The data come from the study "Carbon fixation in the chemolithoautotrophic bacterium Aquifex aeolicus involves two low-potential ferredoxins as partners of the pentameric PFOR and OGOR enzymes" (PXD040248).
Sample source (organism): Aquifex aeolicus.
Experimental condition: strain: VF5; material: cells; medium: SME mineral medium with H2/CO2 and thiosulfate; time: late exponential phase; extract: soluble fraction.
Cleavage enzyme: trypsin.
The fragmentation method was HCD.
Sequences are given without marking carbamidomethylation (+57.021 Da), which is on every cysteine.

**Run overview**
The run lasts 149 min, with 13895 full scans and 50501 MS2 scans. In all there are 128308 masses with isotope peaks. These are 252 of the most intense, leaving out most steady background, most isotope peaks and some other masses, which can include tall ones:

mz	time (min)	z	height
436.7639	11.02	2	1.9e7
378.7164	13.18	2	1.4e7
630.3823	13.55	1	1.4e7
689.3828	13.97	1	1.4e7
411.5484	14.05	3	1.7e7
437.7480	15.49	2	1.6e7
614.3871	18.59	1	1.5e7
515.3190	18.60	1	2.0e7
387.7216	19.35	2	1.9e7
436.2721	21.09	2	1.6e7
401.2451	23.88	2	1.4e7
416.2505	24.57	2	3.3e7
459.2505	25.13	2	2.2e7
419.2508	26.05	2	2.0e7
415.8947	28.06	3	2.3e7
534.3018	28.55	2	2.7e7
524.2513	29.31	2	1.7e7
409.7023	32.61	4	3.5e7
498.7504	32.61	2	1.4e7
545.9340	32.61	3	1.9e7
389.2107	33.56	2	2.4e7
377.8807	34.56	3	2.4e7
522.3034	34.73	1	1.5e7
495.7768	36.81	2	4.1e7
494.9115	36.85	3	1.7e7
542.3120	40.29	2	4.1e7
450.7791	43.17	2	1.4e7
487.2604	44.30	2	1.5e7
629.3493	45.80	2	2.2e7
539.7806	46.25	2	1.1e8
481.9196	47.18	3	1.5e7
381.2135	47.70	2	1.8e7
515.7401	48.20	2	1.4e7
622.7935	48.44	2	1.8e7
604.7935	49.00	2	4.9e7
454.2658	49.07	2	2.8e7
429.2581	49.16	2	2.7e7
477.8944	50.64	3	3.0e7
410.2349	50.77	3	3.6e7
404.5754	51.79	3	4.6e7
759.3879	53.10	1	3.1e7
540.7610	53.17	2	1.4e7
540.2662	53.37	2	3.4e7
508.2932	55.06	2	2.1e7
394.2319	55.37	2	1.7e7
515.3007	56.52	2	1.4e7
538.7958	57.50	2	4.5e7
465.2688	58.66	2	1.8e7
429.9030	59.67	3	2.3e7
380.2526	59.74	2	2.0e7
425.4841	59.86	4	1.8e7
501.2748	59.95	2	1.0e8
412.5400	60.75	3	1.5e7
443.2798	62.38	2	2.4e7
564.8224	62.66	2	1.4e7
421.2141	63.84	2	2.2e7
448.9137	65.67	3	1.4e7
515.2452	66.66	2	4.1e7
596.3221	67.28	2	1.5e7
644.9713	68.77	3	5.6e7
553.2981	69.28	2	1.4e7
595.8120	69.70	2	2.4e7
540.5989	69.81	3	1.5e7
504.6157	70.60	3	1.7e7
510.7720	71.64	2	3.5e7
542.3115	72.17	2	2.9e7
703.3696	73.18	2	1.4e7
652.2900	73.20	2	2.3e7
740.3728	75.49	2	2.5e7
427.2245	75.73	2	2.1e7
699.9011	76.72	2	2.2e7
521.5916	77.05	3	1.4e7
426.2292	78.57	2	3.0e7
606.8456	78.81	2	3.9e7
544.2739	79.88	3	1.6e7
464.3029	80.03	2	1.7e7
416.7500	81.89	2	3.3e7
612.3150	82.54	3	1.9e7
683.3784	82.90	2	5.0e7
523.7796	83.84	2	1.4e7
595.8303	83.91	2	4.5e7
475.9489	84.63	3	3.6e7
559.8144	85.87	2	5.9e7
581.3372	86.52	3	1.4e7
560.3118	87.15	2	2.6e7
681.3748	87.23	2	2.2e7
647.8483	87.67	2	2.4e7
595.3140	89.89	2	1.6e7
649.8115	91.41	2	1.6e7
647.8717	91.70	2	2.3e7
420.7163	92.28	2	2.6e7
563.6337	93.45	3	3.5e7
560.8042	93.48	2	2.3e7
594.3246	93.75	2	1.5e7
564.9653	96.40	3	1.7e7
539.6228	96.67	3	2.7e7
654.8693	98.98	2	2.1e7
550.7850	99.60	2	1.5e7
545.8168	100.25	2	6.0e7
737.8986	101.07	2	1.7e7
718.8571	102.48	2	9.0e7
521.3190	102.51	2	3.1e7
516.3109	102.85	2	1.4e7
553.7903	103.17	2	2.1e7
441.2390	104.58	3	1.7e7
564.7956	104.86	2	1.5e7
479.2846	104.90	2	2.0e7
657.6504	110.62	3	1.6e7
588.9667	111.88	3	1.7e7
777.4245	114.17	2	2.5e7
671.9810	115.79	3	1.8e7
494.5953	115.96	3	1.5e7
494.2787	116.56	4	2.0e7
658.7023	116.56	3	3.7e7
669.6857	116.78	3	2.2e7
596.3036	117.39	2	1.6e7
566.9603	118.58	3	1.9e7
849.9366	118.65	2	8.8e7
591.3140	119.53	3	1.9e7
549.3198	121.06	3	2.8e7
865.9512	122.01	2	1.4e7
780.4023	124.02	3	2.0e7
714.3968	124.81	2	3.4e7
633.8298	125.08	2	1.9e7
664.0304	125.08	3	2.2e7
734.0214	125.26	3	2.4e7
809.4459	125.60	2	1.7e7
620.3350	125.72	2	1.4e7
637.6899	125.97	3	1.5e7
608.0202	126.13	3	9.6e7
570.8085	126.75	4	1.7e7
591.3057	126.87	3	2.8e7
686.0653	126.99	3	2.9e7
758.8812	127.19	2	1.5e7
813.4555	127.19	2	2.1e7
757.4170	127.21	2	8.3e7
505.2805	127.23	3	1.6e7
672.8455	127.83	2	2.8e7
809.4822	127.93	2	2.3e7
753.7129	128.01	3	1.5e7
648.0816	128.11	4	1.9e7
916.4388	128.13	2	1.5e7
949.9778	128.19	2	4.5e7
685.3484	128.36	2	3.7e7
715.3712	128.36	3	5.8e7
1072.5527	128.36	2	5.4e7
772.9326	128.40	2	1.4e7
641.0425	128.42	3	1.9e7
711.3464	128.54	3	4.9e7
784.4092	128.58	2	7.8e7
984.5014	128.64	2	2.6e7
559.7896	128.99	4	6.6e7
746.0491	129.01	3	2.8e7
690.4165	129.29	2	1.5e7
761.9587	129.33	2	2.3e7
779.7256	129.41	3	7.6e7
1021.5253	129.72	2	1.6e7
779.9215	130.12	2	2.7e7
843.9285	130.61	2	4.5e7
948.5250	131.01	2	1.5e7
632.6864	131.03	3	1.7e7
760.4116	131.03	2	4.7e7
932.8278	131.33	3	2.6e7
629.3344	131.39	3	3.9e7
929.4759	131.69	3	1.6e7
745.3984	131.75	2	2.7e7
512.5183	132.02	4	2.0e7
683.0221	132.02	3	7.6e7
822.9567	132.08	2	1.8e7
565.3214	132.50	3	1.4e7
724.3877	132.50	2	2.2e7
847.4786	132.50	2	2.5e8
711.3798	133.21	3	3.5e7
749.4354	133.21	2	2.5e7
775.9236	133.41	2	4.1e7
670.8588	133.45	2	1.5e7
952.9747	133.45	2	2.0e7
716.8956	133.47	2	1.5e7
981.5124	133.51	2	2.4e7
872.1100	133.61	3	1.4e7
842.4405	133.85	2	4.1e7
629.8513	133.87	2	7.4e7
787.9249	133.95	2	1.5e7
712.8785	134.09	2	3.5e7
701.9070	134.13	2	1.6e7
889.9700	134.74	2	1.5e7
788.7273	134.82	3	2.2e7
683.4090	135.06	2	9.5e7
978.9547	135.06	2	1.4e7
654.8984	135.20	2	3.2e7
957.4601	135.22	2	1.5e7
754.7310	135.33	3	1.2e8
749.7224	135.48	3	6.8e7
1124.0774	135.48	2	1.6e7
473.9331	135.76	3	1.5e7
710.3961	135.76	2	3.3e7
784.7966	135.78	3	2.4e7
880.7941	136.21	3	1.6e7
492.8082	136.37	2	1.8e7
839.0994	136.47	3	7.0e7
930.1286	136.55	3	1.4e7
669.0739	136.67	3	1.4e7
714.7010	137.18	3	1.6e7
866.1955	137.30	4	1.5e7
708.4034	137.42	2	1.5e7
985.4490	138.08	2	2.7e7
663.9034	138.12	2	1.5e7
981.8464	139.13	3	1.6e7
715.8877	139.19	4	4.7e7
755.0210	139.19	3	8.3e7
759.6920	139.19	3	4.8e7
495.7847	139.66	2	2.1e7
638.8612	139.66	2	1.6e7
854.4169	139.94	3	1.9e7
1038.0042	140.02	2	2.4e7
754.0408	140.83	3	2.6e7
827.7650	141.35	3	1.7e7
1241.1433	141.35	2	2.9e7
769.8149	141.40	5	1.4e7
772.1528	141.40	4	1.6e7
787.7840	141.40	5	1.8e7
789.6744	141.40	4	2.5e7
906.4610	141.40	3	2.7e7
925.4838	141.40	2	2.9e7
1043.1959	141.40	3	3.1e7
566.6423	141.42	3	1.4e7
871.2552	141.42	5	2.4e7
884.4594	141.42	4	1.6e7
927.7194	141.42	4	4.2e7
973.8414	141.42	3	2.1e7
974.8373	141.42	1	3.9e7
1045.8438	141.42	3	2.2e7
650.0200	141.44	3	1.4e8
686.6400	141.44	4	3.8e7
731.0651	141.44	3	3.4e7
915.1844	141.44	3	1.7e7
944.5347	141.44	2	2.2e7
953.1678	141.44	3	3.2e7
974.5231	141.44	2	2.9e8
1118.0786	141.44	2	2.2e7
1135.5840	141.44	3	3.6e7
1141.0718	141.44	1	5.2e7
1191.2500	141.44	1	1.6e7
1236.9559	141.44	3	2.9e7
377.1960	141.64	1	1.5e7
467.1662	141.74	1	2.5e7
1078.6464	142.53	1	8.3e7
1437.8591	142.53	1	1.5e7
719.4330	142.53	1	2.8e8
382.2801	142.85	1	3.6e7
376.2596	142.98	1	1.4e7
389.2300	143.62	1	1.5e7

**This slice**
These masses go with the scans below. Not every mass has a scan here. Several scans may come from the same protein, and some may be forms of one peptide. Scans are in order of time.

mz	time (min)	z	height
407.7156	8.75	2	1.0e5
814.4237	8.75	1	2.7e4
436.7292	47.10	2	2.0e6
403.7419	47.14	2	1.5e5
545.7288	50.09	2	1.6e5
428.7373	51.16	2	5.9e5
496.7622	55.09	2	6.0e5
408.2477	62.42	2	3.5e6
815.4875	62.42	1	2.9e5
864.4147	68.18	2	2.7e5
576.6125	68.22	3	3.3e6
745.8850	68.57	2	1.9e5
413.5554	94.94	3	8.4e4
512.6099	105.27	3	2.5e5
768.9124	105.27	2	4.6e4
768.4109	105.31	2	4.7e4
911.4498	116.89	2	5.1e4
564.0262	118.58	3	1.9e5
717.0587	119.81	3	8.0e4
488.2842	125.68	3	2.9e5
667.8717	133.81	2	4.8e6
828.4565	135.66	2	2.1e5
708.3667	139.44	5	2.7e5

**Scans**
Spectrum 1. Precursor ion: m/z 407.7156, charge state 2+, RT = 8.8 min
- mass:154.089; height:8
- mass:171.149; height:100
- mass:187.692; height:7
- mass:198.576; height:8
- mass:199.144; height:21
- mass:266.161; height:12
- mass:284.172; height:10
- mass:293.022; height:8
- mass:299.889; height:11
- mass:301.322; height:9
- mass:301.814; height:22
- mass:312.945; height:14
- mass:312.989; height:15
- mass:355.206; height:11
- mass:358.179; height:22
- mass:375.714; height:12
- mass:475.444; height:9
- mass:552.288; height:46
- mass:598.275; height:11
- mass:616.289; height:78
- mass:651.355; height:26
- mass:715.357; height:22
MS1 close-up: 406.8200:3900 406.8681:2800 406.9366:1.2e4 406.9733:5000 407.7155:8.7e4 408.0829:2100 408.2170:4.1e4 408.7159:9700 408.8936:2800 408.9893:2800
Marked peaks:
| m/z | ion |
|---|---|
| 284.172 | y2 +HK |
| 355.206 | y3 +A |
| 616.289 | y5 +NM(+15.99) |
| 715.357 | y6 +V |
| 358.179 | y6 2+ |
| 199.144 | b2 +VV |
| 266.161 | y2-H2O |
| 552.288 | y5-CH4SO |
| 651.355 | y6-CH4SO |
| 171.149 | a2 |
Best hit: VVNM(+15.99)AHK
Estimated probability: 0.99
From: Methionine--tRNA ligase (metG, O67298)

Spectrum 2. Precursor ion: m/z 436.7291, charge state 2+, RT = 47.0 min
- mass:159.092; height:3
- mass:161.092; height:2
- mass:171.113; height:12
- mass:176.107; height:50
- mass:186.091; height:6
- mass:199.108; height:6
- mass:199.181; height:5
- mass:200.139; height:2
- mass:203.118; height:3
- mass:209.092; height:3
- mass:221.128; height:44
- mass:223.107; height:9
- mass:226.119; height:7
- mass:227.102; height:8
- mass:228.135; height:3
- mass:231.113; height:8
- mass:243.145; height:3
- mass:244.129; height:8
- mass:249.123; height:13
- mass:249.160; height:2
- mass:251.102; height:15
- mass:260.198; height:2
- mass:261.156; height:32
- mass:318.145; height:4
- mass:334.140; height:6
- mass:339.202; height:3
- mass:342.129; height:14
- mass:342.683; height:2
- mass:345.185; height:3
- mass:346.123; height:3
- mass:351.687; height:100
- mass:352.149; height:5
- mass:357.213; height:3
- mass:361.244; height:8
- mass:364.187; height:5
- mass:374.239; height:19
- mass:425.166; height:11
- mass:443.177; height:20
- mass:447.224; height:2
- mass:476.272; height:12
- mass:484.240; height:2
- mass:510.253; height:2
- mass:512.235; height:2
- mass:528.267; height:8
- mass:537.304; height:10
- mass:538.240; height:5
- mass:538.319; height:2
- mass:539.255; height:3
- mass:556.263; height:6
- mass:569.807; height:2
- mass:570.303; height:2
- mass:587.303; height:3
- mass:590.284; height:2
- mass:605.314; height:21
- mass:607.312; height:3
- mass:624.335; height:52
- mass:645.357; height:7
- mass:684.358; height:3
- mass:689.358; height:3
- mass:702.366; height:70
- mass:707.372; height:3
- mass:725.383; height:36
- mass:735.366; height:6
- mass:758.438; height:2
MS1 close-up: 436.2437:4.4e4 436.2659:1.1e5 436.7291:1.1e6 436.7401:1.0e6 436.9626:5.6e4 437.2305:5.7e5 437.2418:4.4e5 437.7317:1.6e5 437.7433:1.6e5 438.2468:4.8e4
Marked peaks:
| m/z | ion |
|---|---|
| 261.156 | y2 +NK |
| 374.239 | y3 +L |
| 537.304 | y4 +Y |
| 624.335 | y5 +S |
| 725.383 | y6 +T |
| 249.123 | b2 +FT |
| 243.145 | y2-H2O |
| 244.129 | y2-NH3 |
| 357.213 | y3-NH3 |
| 607.312 | y5-NH3 |
| 707.372 | y6-H2O |
| 231.113 | b2-H2O |
| 318.145 | b3-H2O |
| 221.128 | a2 |
| 334.140 | internal TSY-H2O |
| 352.149 | internal TSY |
| 364.187 | internal SYL |
Best hit: FTSYLNK
Estimated probability: 0.99
From: Methionine--tRNA ligase (metG, O67298)
Likely co-fragmented peptide: GLPEDTIK, charge 2, m/z 436.74; its peaks: b2 171.113, y2 260.198, y3 361.244, y4 476.272, b5 512.235, y5 605.314, y6 702.366

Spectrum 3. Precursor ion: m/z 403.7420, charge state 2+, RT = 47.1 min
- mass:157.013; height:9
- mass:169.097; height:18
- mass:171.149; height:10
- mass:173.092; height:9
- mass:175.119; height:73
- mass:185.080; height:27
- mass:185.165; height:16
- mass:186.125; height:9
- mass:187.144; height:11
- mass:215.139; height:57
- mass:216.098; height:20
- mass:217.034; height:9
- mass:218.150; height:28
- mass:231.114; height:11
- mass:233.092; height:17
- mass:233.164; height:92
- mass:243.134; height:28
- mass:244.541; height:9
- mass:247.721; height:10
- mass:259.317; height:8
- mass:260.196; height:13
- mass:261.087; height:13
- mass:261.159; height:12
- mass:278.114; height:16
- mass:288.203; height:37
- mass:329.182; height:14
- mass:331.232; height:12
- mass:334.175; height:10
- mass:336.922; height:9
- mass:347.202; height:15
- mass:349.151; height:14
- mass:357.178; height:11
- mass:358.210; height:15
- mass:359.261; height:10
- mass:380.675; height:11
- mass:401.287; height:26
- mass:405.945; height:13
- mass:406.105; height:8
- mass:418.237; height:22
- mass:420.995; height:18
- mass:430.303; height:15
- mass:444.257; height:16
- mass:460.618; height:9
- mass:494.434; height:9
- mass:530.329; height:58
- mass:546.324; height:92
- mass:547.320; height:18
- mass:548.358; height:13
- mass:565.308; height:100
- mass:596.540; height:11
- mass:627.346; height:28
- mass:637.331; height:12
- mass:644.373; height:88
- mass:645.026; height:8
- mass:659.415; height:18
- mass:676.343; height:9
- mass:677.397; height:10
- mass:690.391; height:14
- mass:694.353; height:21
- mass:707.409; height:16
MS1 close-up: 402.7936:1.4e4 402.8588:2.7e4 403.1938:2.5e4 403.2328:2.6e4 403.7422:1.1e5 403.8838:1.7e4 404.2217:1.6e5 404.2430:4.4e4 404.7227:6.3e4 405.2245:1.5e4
Marked peaks:
| m/z | ion |
|---|---|
| 218.150 | y2 +AK |
| 331.232 | y3 +L |
| 546.324 | y5 +NT |
| 659.415 | y6 +I |
| 261.159 | b2 +FI |
| 233.164 | a2 |
| 347.202 | a3 |
| 329.182 | internal INT |
Best hit: FINTLAK
Estimated probability: 0.25
From: Carbamoyltransferase (hypF, O66902), if the peptide is right

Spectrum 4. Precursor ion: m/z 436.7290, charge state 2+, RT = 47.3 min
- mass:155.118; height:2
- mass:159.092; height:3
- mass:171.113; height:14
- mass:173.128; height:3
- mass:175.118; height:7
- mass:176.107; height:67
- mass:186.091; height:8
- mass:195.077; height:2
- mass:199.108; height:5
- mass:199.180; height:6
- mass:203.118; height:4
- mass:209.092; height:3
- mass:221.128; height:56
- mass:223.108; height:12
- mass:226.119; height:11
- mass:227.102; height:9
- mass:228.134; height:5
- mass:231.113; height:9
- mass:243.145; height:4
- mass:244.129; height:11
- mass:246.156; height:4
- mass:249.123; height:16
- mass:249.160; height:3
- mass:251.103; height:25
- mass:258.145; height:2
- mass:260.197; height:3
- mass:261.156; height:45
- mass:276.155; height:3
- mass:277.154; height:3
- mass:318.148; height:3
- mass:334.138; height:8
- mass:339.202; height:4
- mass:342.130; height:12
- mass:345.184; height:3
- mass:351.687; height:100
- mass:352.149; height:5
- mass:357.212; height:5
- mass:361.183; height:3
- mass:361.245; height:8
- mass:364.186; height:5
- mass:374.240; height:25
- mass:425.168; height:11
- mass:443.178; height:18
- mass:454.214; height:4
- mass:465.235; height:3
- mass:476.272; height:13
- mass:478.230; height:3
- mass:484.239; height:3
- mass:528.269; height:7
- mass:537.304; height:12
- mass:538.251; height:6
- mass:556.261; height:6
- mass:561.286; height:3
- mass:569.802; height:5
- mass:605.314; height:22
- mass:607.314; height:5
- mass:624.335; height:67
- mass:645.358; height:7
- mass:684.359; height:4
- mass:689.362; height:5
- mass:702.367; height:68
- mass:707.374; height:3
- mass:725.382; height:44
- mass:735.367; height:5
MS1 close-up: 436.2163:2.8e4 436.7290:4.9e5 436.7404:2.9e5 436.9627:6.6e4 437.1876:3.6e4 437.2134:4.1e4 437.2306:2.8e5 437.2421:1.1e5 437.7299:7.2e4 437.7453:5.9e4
Same precursor as scan 2 and at about the same time. The peaks in common include scan 2's b2, y2, y3, y4, y5 and y6.
Marked peaks:
| m/z | ion |
|---|---|
| 261.156 | y2 +NK |
| 374.240 | y3 +L |
| 537.304 | y4 +Y |
| 624.335 | y5 +S |
| 725.382 | y6 +T |
| 249.123 | b2 +FT |
| 243.145 | y2-H2O |
| 244.129 | y2-NH3 |
| 357.212 | y3-NH3 |
| 607.314 | y5-NH3 |
| 707.374 | y6-H2O |
| 231.113 | b2-H2O |
| 318.148 | b3-H2O |
| 221.128 | a2 |
| 334.138 | internal TSY-H2O |
| 352.149 | internal TSY |
| 364.186 | internal SYL |
| 465.235 | internal TSYL |
| 478.230 | internal SYLN |
Best hit: FTSYLNK
Estimated probability: 0.99
From: Methionine--tRNA ligase (metG, O67298)
Likely co-fragmented peptide: GLPEDTIK, charge 2, m/z 436.74; its peaks: b2 171.113, y2 260.197, y3 361.245, y4 476.272, y5 605.314, y6 702.367

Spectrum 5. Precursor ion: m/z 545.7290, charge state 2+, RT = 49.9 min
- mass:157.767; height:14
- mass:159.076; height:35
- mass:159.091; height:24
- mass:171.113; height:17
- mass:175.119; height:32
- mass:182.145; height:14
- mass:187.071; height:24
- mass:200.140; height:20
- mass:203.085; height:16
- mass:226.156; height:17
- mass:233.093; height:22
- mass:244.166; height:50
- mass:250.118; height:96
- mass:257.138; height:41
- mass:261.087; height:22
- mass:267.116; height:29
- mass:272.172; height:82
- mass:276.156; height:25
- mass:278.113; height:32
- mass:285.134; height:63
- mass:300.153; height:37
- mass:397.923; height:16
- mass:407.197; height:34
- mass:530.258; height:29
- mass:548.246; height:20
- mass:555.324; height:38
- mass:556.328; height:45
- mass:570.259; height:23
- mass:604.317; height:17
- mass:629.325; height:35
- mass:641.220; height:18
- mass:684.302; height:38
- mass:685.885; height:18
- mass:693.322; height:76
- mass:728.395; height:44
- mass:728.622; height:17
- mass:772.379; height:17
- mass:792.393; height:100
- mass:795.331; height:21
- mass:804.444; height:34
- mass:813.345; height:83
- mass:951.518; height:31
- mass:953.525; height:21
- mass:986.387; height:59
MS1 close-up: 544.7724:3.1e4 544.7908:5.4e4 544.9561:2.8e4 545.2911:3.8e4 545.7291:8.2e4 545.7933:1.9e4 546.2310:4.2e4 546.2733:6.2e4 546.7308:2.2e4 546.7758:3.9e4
Marked peaks:
| m/z | ion |
|---|---|
| 276.156 | y2 +EK |
| 407.197 | y3 +M |
| 570.259 | y4 +Y |
| 684.302 | y5 +N |
| 813.345 | y6 +E |
| 278.113 | b2 +NY |
| 795.331 | y6-H2O |
| 261.087 | b2-NH3 |
| 250.118 | a2 |
Best hit: NYENYMEK
Estimated probability: 0.99
From: Methionine--tRNA ligase (metG, O67298)

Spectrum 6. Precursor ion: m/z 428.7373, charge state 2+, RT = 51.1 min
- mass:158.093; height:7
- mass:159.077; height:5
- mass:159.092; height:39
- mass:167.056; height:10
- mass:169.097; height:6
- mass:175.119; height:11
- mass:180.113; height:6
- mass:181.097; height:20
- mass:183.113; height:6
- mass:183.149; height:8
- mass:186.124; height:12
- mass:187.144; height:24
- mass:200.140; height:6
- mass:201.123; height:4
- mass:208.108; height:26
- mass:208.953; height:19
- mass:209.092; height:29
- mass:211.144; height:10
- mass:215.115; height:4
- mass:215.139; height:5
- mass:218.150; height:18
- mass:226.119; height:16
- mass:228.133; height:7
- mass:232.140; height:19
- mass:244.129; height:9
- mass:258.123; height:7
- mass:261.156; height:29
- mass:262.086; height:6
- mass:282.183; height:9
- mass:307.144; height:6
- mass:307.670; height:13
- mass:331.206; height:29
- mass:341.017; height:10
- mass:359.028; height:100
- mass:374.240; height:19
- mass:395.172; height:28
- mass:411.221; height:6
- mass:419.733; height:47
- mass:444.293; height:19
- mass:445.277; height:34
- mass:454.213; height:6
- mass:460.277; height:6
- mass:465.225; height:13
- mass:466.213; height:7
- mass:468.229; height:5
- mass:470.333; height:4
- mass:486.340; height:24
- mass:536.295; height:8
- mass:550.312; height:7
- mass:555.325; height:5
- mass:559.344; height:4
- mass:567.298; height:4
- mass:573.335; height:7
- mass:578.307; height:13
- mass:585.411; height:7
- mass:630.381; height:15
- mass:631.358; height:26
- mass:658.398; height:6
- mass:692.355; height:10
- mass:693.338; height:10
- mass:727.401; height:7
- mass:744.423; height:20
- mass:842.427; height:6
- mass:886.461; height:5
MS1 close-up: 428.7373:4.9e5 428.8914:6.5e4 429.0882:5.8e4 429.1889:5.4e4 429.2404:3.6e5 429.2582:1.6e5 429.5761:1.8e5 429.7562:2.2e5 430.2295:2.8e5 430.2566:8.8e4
Marked peaks:
| m/z | ion |
|---|---|
| 261.156 | y2 +NK |
| 374.240 | y3 +L |
| 445.277 | y4 +A |
| 631.358 | y5 +W |
| 226.119 | b2 +QP |
| 244.129 | y2-NH3 |
| 307.670 | y5-NH3 2+ |
| 208.108 | b2-H2O |
| 209.092 | b2-NH3 |
| 395.172 | b3-NH3 |
| 465.225 | b4-H2O |
| 466.213 | b4-NH3 |
| 578.307 | b5-H2O |
| 692.355 | b6-H2O |
| 693.338 | b6-NH3 |
| 419.733 | p-H2O 2+ |
| 200.140 | internal LN-CO |
| 228.133 | internal LN |
| 258.123 | internal WA |
| 159.092 | immonium W |
Best hit: QPWALNK
Estimated probability: 0.95
From: Methionine--tRNA ligase (metG, O67298)

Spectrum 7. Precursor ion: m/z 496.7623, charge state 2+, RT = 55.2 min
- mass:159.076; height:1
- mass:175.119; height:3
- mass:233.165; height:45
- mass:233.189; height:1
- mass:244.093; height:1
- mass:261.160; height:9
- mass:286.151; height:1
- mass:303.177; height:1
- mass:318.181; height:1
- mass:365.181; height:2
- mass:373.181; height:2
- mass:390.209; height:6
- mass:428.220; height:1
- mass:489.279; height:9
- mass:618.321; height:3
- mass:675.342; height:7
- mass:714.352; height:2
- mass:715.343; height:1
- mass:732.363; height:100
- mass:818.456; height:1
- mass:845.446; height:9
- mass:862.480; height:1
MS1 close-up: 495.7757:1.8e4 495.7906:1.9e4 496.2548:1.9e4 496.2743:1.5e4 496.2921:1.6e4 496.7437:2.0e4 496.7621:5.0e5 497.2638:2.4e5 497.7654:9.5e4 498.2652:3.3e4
Marked peaks:
| m/z | ion |
|---|---|
| 175.119 | y1 +R |
| 303.177 | y3 +GA |
| 390.209 | y4 +S |
| 489.279 | y5 +V |
| 618.321 | y6 +E |
| 675.342 | y7 +G |
| 732.363 | y8 +G |
| 845.446 | y9 +L |
| 261.160 | b2 +FL |
| 318.181 | b3 +G |
| 286.151 | y3-NH3 |
| 373.181 | y4-NH3 |
| 714.352 | y8-H2O |
| 715.343 | y8-NH3 |
| 233.165 | a2 |
| 244.093 | internal GGE |
Best hit: FLGGEVSGAR
Estimated probability: 0.99
From: Methionine--tRNA ligase (metG, O67298)

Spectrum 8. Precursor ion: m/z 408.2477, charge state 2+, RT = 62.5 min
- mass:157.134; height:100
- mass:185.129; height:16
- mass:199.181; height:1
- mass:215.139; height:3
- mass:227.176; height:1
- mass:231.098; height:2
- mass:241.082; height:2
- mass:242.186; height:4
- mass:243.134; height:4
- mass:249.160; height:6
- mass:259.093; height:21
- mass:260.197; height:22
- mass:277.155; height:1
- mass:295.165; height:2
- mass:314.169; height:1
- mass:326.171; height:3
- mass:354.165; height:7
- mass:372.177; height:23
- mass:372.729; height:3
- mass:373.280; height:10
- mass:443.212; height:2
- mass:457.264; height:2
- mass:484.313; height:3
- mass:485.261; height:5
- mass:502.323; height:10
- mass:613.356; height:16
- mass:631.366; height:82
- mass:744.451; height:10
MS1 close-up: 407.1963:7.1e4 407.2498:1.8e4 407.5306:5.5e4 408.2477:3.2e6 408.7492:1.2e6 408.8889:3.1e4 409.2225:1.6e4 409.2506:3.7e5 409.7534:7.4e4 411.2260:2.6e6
Marked peaks:
| m/z | ion |
|---|---|
| 260.197 | y2 +LK |
| 373.280 | y3 +I |
| 502.323 | y4 +E |
| 631.366 | y5 +E |
| 744.451 | y6 +I |
| 372.729 | y6 2+ |
| 185.129 | b2 +AI |
| 314.169 | b3 +E |
| 443.212 | b4 +E |
| 242.186 | y2-H2O |
| 484.313 | y4-H2O |
| 613.356 | y5-H2O |
| 157.134 | a2 |
| 199.181 | internal IL-CO |
| 215.139 | internal IE-CO |
| 227.176 | internal IL |
| 231.098 | internal EE-CO |
| 241.082 | internal EE-H2O |
| 243.134 | internal IE |
| 259.093 | internal EE |
| 354.165 | internal IEE-H2O |
| 372.177 | internal IEE |
| 485.261 | internal IEEI |
Best hit: AIEEILK
Estimated probability: 0.99
From: Methionine--tRNA ligase (metG, O67298)

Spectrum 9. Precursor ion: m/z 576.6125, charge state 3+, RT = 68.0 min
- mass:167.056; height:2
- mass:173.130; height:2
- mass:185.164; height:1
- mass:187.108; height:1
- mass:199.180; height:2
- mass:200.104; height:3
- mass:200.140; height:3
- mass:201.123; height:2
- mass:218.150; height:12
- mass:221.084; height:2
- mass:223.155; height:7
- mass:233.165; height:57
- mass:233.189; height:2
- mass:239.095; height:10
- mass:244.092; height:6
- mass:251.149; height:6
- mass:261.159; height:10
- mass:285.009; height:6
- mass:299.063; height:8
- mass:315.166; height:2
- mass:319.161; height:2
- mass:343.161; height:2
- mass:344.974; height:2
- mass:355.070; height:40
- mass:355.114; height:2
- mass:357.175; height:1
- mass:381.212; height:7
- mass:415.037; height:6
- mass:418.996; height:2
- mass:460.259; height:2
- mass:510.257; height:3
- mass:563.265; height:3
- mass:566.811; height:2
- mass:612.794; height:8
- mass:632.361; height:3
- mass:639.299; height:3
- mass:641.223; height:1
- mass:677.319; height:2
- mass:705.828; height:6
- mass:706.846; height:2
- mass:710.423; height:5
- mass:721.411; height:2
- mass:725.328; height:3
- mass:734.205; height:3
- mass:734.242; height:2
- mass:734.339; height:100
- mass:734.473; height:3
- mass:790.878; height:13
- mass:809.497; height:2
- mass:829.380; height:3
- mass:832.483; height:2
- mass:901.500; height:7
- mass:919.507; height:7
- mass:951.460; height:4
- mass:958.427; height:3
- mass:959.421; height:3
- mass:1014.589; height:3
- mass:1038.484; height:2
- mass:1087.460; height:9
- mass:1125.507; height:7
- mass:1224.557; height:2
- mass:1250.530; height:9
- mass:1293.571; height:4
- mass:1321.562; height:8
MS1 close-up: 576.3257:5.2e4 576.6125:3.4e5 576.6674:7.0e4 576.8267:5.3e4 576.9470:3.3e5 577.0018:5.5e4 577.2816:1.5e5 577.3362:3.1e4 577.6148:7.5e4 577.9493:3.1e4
Against scan 7, this peptide measures about 735.31 Da heavier. The peaks in common include scan 7's b2. Shifted by that mass: that scan's y3 to 1038.484 (y9 here), y4 to 1125.507 (y10 here).
Marked peaks:
| m/z | ion |
|---|---|
| 218.150 | y2 +AK |
| 381.212 | y3 +Y |
| 510.257 | y4 +E |
| 639.299 | y5 +E |
| 1038.484 | y9 |
| 1125.507 | y10 +S |
| 563.265 | y10 2+ |
| 612.794 | y11 2+ +V |
| 677.319 | y12 2+ +E |
| 705.828 | y13 2+ +G |
| 734.339 | y14 2+ +G |
| 790.878 | y15 2+ +L |
| 261.159 | b2 +FL |
| 200.140 | y2-H2O |
| 201.123 | y2-NH3 |
| 725.328 | y14-H2O 2+ |
| 233.165 | a2 |
| 187.108 | internal VS |
| 244.092 | internal GGE |
| 315.166 | internal VSGA |
| 343.161 | internal GGEV |
| 357.175 | internal LGGE |
Best hit: FLGGEVSGARDEEYAK
Estimated probability: 0.99
From: Methionine--tRNA ligase (metG, O67298)

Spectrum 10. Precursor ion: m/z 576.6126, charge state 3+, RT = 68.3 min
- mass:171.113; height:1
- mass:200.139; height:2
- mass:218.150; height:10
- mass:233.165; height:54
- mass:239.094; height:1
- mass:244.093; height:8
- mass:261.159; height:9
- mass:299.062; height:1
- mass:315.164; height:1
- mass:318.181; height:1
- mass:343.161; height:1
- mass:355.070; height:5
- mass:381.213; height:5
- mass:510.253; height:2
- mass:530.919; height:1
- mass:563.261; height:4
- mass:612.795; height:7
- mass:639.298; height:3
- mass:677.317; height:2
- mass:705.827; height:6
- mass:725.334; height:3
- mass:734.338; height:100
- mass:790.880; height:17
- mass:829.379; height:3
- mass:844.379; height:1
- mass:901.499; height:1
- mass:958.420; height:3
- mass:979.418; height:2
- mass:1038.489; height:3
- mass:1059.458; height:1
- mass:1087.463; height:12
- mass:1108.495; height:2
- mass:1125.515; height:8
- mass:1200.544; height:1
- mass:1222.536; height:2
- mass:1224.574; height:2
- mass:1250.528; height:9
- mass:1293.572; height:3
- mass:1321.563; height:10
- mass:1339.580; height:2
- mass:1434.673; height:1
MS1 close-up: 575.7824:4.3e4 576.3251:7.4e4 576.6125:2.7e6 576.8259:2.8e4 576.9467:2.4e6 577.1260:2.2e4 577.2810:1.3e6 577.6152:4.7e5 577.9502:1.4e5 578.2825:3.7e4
The same precursor as scan 9 and at about the same time. The peaks in common include that scan's y9, y10, y10 2+, y11 2+, y12 2+, y13 2+, y14 2+ and y15 2+.
Marked peaks:
| m/z | ion |
|---|---|
| 218.150 | y2 +AK |
| 381.213 | y3 +Y |
| 510.253 | y4 +E |
| 639.298 | y5 +E |
| 1038.489 | y9 |
| 1125.515 | y10 +S |
| 563.261 | y10 2+ |
| 1224.574 | y11 +V |
| 612.795 | y11 2+ |
| 677.317 | y12 2+ +E |
| 705.827 | y13 2+ +G |
| 734.338 | y14 2+ +G |
| 790.880 | y15 2+ +L |
| 261.159 | b2 +FL |
| 318.181 | b3 +G |
| 200.139 | y2-H2O |
| 1108.495 | y10-NH3 |
| 725.334 | y14-H2O 2+ |
| 233.165 | a2 |
| 171.113 | internal LG |
| 244.093 | internal GGE |
| 315.164 | internal VSGA |
| 343.161 | internal GGEV |
Best hit: FLGGEVSGARDEEYAK
Estimated probability: 0.99
From: Methionine--tRNA ligase (metG, O67298)

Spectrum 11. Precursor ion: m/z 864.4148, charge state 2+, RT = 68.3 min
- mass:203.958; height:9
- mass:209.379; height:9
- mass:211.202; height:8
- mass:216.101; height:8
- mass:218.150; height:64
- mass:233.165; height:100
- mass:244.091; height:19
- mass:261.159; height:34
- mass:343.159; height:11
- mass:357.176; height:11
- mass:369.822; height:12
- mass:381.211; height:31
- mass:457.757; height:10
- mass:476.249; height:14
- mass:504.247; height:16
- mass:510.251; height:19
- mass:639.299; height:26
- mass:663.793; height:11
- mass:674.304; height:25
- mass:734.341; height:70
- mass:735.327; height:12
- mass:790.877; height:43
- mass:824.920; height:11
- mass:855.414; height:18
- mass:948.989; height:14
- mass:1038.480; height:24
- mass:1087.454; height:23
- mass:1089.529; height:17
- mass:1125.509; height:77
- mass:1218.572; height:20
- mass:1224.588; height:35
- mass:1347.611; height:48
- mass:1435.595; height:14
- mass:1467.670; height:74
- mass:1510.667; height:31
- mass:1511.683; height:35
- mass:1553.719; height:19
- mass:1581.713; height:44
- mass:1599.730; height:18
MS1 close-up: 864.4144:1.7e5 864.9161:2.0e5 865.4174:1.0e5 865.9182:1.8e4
The same neutral mass as scan 9, at another charge and at about the same time. The peaks in common include that scan's y2, y3, y4, y5, y9, y10, y14 2+ and y15 2+.
Marked peaks:
| m/z | ion |
|---|---|
| 218.150 | y2 +AK |
| 381.211 | y3 +Y |
| 510.251 | y4 +E |
| 639.299 | y5 +E |
| 1038.480 | y9 |
| 1125.509 | y10 +S |
| 1224.588 | y11 +V |
| 1467.670 | y14 +GGE |
| 734.341 | y14 2+ |
| 790.877 | y15 2+ +L |
| 261.159 | b2 +FL |
| 504.247 | b5 +GGE |
| 1089.529 | b11 |
| 1218.572 | b12 +E |
| 1347.611 | b13 +E |
| 674.304 | b13 2+ |
| 1510.667 | b14 +Y |
| 1581.713 | b15 +A |
| 233.165 | a2 |
| 476.249 | a5 |
| 1553.719 | a15 |
| 855.414 | p-H2O 2+ |
| 244.091 | internal GGE |
| 343.159 | internal GGEV |
| 357.176 | internal LGGE |
| 1511.683 | b14 M+1 |
Best hit: FLGGEVSGARDEEYAK
Estimated probability: 0.99
From: Methionine--tRNA ligase (metG, O67298)

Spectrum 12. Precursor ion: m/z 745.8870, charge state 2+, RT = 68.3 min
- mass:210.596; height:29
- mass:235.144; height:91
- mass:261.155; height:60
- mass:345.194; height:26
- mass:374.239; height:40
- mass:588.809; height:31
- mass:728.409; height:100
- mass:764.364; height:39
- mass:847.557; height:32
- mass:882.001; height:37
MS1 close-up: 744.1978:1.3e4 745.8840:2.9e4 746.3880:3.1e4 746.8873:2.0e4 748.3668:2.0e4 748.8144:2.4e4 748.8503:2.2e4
Marked peaks:
| m/z | ion |
|---|---|
| 261.155 | y2 +NK |
| 374.239 | y3 +L |
| 728.409 | y6 +PWA |
| 235.144 | a2 |
Best hit: YVDEKQPWALNK
Estimated probability: 0.90
From: Methionine--tRNA ligase (metG, O67298)

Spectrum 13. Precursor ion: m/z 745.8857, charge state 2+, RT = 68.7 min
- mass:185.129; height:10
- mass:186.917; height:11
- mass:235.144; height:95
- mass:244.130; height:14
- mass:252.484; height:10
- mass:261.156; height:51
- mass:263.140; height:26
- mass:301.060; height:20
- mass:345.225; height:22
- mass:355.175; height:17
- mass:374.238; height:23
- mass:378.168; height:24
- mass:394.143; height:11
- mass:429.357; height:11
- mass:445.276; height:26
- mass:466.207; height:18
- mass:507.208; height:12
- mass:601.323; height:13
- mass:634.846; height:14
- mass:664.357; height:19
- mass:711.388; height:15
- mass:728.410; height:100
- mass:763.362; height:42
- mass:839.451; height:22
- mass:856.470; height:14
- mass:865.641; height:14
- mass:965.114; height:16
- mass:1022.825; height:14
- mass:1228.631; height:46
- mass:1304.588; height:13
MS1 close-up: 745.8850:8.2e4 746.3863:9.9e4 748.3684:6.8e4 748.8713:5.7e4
Same precursor as scan 12 and at about the same time. Recurring here: that scan's y2, y3 and y6.
Marked peaks:
| m/z | ion |
|---|---|
| 261.156 | y2 +NK |
| 374.238 | y3 +L |
| 445.276 | y4 +A |
| 728.410 | y6 +PW |
| 856.470 | y7 +Q |
| 1228.631 | y10 +DEK |
| 664.357 | y11 2+ +V |
| 263.140 | b2 +YV |
| 378.168 | b3 +D |
| 507.208 | b4 +E |
| 763.362 | b6 +KQ |
| 244.130 | y2-NH3 |
| 711.388 | y6-NH3 |
| 839.451 | y7-NH3 |
| 235.144 | a2 |
| 185.129 | internal AL |
| 355.175 | internal PWA |
Best hit: YVDEKQPWALNK
Estimated probability: 0.99
From: Methionine--tRNA ligase (metG, O67298)

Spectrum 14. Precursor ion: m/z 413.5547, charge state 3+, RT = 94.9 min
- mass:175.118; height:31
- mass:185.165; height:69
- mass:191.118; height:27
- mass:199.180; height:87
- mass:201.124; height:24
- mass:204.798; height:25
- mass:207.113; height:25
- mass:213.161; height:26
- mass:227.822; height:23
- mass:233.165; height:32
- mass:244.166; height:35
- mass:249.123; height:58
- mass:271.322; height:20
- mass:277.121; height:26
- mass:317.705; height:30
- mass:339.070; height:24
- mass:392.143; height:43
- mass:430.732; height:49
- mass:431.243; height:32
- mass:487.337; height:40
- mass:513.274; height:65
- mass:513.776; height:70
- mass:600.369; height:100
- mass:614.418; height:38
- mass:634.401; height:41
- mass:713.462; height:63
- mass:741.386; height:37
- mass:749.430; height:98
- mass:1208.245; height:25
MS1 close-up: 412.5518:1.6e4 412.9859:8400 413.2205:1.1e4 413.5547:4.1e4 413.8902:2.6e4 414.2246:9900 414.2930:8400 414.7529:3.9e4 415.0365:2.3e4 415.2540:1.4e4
Marked peaks: no ion series assigned
Best hit: unassigned

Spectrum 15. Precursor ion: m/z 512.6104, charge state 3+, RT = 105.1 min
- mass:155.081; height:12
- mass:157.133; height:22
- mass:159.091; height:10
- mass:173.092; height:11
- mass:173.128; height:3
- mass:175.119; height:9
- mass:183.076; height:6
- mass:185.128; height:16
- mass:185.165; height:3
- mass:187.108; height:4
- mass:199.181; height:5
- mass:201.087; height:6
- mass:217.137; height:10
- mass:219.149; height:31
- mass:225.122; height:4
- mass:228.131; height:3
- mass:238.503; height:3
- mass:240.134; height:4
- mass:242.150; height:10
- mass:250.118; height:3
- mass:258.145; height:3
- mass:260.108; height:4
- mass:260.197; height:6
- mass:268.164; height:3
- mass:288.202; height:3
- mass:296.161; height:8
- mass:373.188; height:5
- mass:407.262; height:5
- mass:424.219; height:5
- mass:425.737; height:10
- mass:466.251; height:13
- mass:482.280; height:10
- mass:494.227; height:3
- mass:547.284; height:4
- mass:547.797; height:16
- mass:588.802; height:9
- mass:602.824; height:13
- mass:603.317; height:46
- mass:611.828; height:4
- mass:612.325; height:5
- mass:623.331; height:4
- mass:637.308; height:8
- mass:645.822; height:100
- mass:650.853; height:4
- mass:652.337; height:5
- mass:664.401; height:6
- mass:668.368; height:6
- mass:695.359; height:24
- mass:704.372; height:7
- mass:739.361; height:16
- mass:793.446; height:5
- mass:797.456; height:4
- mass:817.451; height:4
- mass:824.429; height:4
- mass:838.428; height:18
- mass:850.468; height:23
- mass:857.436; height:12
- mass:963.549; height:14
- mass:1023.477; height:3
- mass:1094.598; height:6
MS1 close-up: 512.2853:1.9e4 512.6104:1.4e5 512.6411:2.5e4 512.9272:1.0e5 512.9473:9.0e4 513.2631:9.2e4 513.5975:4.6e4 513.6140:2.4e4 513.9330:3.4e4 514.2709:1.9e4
Marked peaks:
| m/z | ion |
|---|---|
| 260.197 | y2 +LK |
| 407.262 | y3 +F |
| 664.401 | y5 +KE |
| 793.446 | y6 +E |
| 850.468 | y7 +G |
| 425.737 | y7 2+ |
| 963.549 | y8 +L |
| 482.280 | y8 2+ |
| 1094.598 | y9 +M |
| 547.797 | y9 2+ |
| 611.828 | y10 2+ +Q |
| 668.368 | y11 2+ +L |
| 201.087 | b2 +EA |
| 695.359 | b12 2+ |
| 602.824 | y10-H2O 2+ |
| 603.317 | y10-NH3 2+ |
| 183.076 | b2-H2O |
| 296.161 | b3-H2O |
| 424.219 | b4-H2O |
| 173.092 | a2 |
| 373.188 | internal LQM |
| 612.325 | y10 2+ M+1 |
Best hit: EALQMLGEKEFLK
Estimated probability: 0.99
From: Methionine--tRNA ligase (metG, O67298)

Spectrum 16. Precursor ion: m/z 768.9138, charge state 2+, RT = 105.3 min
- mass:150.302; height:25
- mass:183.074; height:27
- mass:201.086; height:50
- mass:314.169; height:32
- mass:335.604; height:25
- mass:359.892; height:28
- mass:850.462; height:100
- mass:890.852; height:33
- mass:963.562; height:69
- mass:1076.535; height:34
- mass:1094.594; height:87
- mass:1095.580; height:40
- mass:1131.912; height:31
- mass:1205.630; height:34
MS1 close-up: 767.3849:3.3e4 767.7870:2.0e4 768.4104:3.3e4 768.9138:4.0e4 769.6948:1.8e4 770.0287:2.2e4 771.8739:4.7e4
Marked peaks:
| m/z | ion |
|---|---|
| 850.462 | y7 |
| 1094.594 | y9 +ML |
| 201.086 | b2 +EA |
| 314.169 | b3 +L |
| 1205.630 | y10-NH3 |
| 183.074 | b2-H2O |
Best hit: EALQMLGEKEFLK with an M+1 precursor
Estimated probability: 0.90
From: Methionine--tRNA ligase (metG, O67298)

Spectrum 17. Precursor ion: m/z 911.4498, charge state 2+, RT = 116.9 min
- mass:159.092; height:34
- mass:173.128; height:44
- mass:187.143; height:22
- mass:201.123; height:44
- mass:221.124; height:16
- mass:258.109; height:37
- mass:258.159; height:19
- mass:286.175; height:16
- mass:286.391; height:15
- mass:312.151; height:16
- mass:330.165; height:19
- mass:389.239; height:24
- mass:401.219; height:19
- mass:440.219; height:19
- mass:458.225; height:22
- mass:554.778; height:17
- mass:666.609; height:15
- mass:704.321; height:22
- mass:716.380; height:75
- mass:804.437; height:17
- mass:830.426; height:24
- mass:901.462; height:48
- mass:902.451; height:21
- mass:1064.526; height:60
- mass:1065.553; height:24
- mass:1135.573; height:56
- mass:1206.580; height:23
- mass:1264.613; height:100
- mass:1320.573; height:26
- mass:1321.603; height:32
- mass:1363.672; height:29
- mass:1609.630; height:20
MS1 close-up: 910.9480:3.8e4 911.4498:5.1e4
Marked peaks:
| m/z | ion |
|---|---|
| 389.239 | y3 +LEK |
| 716.380 | y6 +PTE |
| 830.426 | y7 +N |
| 901.462 | y8 +A |
| 1064.526 | y9 +Y |
| 1264.613 | y11 +EA |
| 1363.672 | y12 +V |
| 201.123 | b2 +SL |
| 330.165 | b3 +E |
| 458.225 | b4 +Q |
| 312.151 | b3-H2O |
| 173.128 | a2 |
| 258.109 | internal EQ |
Best hit: SLEQVEAYANPTELEK with an M+1 precursor
Estimated probability: 0.99
From: Carbamoyltransferase (hypF, O66902)

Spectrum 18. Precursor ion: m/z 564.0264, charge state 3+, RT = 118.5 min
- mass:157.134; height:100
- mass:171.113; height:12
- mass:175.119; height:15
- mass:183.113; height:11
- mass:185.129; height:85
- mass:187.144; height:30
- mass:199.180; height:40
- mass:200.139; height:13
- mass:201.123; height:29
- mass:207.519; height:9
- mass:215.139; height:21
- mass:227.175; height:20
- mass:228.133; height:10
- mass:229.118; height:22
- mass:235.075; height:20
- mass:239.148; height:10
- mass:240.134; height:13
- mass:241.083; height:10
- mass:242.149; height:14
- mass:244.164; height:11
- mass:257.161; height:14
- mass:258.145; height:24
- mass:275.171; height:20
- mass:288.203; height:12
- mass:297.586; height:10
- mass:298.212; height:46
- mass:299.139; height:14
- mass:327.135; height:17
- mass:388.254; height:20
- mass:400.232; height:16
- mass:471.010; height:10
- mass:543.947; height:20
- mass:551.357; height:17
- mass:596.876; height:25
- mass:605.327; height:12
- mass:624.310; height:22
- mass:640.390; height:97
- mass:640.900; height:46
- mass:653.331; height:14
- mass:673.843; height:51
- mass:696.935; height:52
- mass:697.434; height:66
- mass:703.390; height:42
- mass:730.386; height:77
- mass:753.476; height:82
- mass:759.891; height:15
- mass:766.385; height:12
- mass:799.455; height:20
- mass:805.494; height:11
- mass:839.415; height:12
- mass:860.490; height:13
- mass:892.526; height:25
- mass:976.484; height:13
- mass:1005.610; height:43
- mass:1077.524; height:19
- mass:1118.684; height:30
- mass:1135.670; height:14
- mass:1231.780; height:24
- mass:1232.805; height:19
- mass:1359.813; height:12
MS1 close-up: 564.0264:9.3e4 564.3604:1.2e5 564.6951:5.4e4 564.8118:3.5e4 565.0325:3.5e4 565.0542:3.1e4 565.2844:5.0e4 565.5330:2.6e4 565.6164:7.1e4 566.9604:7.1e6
Marked peaks:
| m/z | ion |
|---|---|
| 275.171 | y2 +QK |
| 388.254 | y3 +I |
| 596.876 | y10 2+ |
| 640.390 | y11 2+ +S |
| 696.935 | y12 2+ +I |
| 753.476 | y13 2+ +L |
| 185.129 | b2 +AL |
| 298.212 | b3 +L |
| 257.161 | y2-H2O |
| 258.145 | y2-NH3 |
| 157.134 | a2 |
| 697.434 | y12 2+ M+1 |
Best hit: ALLISPERPIVLIQK
Estimated probability: 0.90
From: Carbamoyltransferase (hypF, O66902)

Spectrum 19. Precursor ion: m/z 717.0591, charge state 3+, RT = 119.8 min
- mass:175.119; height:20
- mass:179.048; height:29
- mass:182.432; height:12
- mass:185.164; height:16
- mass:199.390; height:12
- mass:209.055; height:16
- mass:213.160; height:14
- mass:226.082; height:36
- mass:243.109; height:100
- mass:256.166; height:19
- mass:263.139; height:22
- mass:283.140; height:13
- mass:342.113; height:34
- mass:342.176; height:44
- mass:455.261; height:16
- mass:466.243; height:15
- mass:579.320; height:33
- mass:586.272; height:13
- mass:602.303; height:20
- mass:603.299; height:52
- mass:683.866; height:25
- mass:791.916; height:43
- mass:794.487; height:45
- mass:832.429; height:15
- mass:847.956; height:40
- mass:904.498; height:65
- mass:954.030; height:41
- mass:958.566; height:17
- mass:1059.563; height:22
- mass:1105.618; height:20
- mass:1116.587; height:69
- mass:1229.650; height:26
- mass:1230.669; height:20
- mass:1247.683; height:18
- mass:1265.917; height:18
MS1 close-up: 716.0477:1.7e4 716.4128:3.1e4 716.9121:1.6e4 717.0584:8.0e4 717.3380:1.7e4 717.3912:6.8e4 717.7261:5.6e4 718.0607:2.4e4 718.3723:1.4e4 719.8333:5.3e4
Marked peaks:
| m/z | ion |
|---|---|
| 1059.563 | y9 |
| 1116.587 | y10 +G |
| 683.866 | y12 2+ +HI |
| 847.956 | y15 2+ +LSQ |
| 904.498 | y16 2+ +I |
| 954.030 | y17 2+ +V |
| 243.109 | b2 +NQ |
| 342.176 | b3 +V |
| 455.261 | b4 +I |
| 226.082 | b2-NH3 |
| 185.164 | internal VI-CO |
| 213.160 | internal VI |
| 466.243 | internal LSQH |
Best hit: NQVILSQHIGDIENLNTLK
Estimated probability: 0.90
From: Carbamoyltransferase (hypF, O66902)

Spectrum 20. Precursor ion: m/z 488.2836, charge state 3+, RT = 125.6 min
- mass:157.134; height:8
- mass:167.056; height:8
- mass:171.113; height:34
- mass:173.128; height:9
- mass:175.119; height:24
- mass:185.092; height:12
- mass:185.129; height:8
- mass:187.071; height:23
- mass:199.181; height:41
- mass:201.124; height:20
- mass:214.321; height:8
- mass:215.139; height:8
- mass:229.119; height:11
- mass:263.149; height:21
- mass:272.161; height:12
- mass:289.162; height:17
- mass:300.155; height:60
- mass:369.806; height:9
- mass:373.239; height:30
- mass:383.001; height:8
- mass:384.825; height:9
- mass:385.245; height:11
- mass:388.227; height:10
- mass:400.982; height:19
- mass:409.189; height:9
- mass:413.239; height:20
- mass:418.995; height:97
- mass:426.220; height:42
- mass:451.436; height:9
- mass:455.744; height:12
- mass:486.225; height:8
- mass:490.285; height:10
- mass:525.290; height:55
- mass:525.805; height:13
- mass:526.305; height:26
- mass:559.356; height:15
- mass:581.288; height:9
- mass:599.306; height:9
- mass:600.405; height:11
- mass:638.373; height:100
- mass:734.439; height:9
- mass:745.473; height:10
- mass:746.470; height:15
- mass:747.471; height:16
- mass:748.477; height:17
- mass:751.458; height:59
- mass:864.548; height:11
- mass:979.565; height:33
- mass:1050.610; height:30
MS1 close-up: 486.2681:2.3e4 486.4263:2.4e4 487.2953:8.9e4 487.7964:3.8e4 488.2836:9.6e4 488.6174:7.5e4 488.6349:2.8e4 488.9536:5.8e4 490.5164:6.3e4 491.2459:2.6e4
Marked peaks:
| m/z | ion |
|---|---|
| 175.119 | y1 +R |
| 289.162 | y2 +N |
| 426.220 | y3 +H |
| 525.290 | y4 +V |
| 263.149 | y4 2+ |
| 638.373 | y5 +L |
| 751.458 | y6 +I |
| 864.548 | y7 +L |
| 979.565 | y8 +D |
| 490.285 | y8 2+ |
| 1050.610 | y9 +A |
| 525.805 | y9 2+ |
| 171.113 | b2 +LG |
| 300.155 | b3 +E |
| 413.239 | b4 +L |
| 599.306 | b6 +AD |
| 409.189 | y3-NH3 |
| 734.439 | y6-NH3 |
| 581.288 | b6-H2O |
| 272.161 | a3 |
| 385.245 | a4 |
| 157.134 | internal LA-CO |
| 185.129 | internal LA |
| 187.071 | internal GE |
| 201.124 | internal DL-CO |
| 229.119 | internal DL |
Best hit: LGELADLILVHNR
Estimated probability: 0.99
From: Carbamoyltransferase (hypF, O66902)

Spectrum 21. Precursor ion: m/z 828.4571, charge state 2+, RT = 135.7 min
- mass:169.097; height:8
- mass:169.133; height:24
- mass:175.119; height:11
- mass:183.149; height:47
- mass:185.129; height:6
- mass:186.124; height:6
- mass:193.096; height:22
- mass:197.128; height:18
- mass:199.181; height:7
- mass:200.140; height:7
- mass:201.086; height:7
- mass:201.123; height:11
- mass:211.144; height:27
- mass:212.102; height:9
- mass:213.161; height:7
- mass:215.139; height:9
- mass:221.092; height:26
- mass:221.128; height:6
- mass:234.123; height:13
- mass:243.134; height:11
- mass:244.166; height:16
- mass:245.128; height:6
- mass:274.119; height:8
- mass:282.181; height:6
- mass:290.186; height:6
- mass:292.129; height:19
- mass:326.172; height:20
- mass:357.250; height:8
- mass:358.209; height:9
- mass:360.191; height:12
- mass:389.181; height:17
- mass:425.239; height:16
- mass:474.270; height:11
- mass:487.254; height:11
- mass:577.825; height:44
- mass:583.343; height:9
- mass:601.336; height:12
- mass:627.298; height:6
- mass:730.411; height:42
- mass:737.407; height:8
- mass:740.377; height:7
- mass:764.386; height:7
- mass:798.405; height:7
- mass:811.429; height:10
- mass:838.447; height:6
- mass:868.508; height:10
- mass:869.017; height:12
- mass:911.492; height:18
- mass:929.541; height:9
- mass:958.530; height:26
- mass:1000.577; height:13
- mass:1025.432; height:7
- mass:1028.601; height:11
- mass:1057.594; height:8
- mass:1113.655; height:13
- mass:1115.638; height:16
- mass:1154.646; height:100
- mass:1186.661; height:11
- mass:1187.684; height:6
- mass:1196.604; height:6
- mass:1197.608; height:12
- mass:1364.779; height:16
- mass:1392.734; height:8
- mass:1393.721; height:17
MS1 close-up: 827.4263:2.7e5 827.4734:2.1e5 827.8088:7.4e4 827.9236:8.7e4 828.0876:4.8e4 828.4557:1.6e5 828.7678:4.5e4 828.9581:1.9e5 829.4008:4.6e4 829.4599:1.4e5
Marked peaks:
| m/z | ion |
|---|---|
| 244.166 | y2 +PK |
| 357.250 | y3 +L |
| 730.411 | y6 +PFE |
| 958.530 | y8 +EV |
| 1057.594 | y9 +V |
| 1154.646 | y10 +P |
| 577.825 | y10 2+ |
| 1364.779 | y12 +PL |
| 221.092 | b2 +GY |
| 292.129 | b3 +A |
| 389.181 | b4 +P |
| 274.119 | b3-H2O |
| 193.096 | a2 |
| 282.181 | internal APL |
| 326.172 | internal PVE |
| 425.239 | internal PVEV |
| 487.254 | internal PFEL |
Best hit: GYAPLPVEVPFELPK
Estimated probability: 0.99
From: Carbamoyltransferase (hypF, O66902)

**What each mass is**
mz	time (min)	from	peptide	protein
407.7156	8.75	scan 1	VVNM(+15.99)AHK	metG
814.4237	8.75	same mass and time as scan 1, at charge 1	VVNM(+15.99)AHK	metG
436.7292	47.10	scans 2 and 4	FTSYLNK	metG
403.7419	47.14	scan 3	FINTLAK (only a guess)	hypF, if the peptide is right
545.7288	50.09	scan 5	NYENYMEK	metG
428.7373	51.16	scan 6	QPWALNK	metG
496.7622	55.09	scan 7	FLGGEVSGAR	metG
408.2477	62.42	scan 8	AIEEILK	metG
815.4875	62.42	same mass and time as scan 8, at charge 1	AIEEILK	metG
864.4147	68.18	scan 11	FLGGEVSGARDEEYAK	metG
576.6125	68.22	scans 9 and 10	FLGGEVSGARDEEYAK	metG
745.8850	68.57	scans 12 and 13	YVDEKQPWALNK	metG
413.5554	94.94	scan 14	unknown	-
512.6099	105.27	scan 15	EALQMLGEKEFLK	metG
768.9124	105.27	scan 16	EALQMLGEKEFLK with an M+1 precursor	metG
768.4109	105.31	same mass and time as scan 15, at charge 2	EALQMLGEKEFLK	metG
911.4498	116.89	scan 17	SLEQVEAYANPTELEK with an M+1 precursor	hypF
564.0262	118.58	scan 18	ALLISPERPIVLIQK	hypF
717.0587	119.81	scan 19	NQVILSQHIGDIENLNTLK	hypF
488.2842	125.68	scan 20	LGELADLILVHNR	hypF
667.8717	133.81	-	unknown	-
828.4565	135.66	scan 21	GYAPLPVEVPFELPK	hypF
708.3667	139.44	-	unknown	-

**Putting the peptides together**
- Scans 1, 2, 4, 5, 6, 7, 8, 9, 10, 11, 12, 13, 15 and 16: 9 peptides of Methionine--tRNA ligase (metG, O67298). These scans cover residues 358-380, 388-395, 401-426 and 461-473 of its 497 residues.
- Scans 17, 18, 19, 20 and 21: 5 peptides of Carbamoyltransferase (hypF, O66902). These scans cover residues 257-287, 346-358, 384-398 and 417-435 of its 746 residues. Scan 3 may belong here too.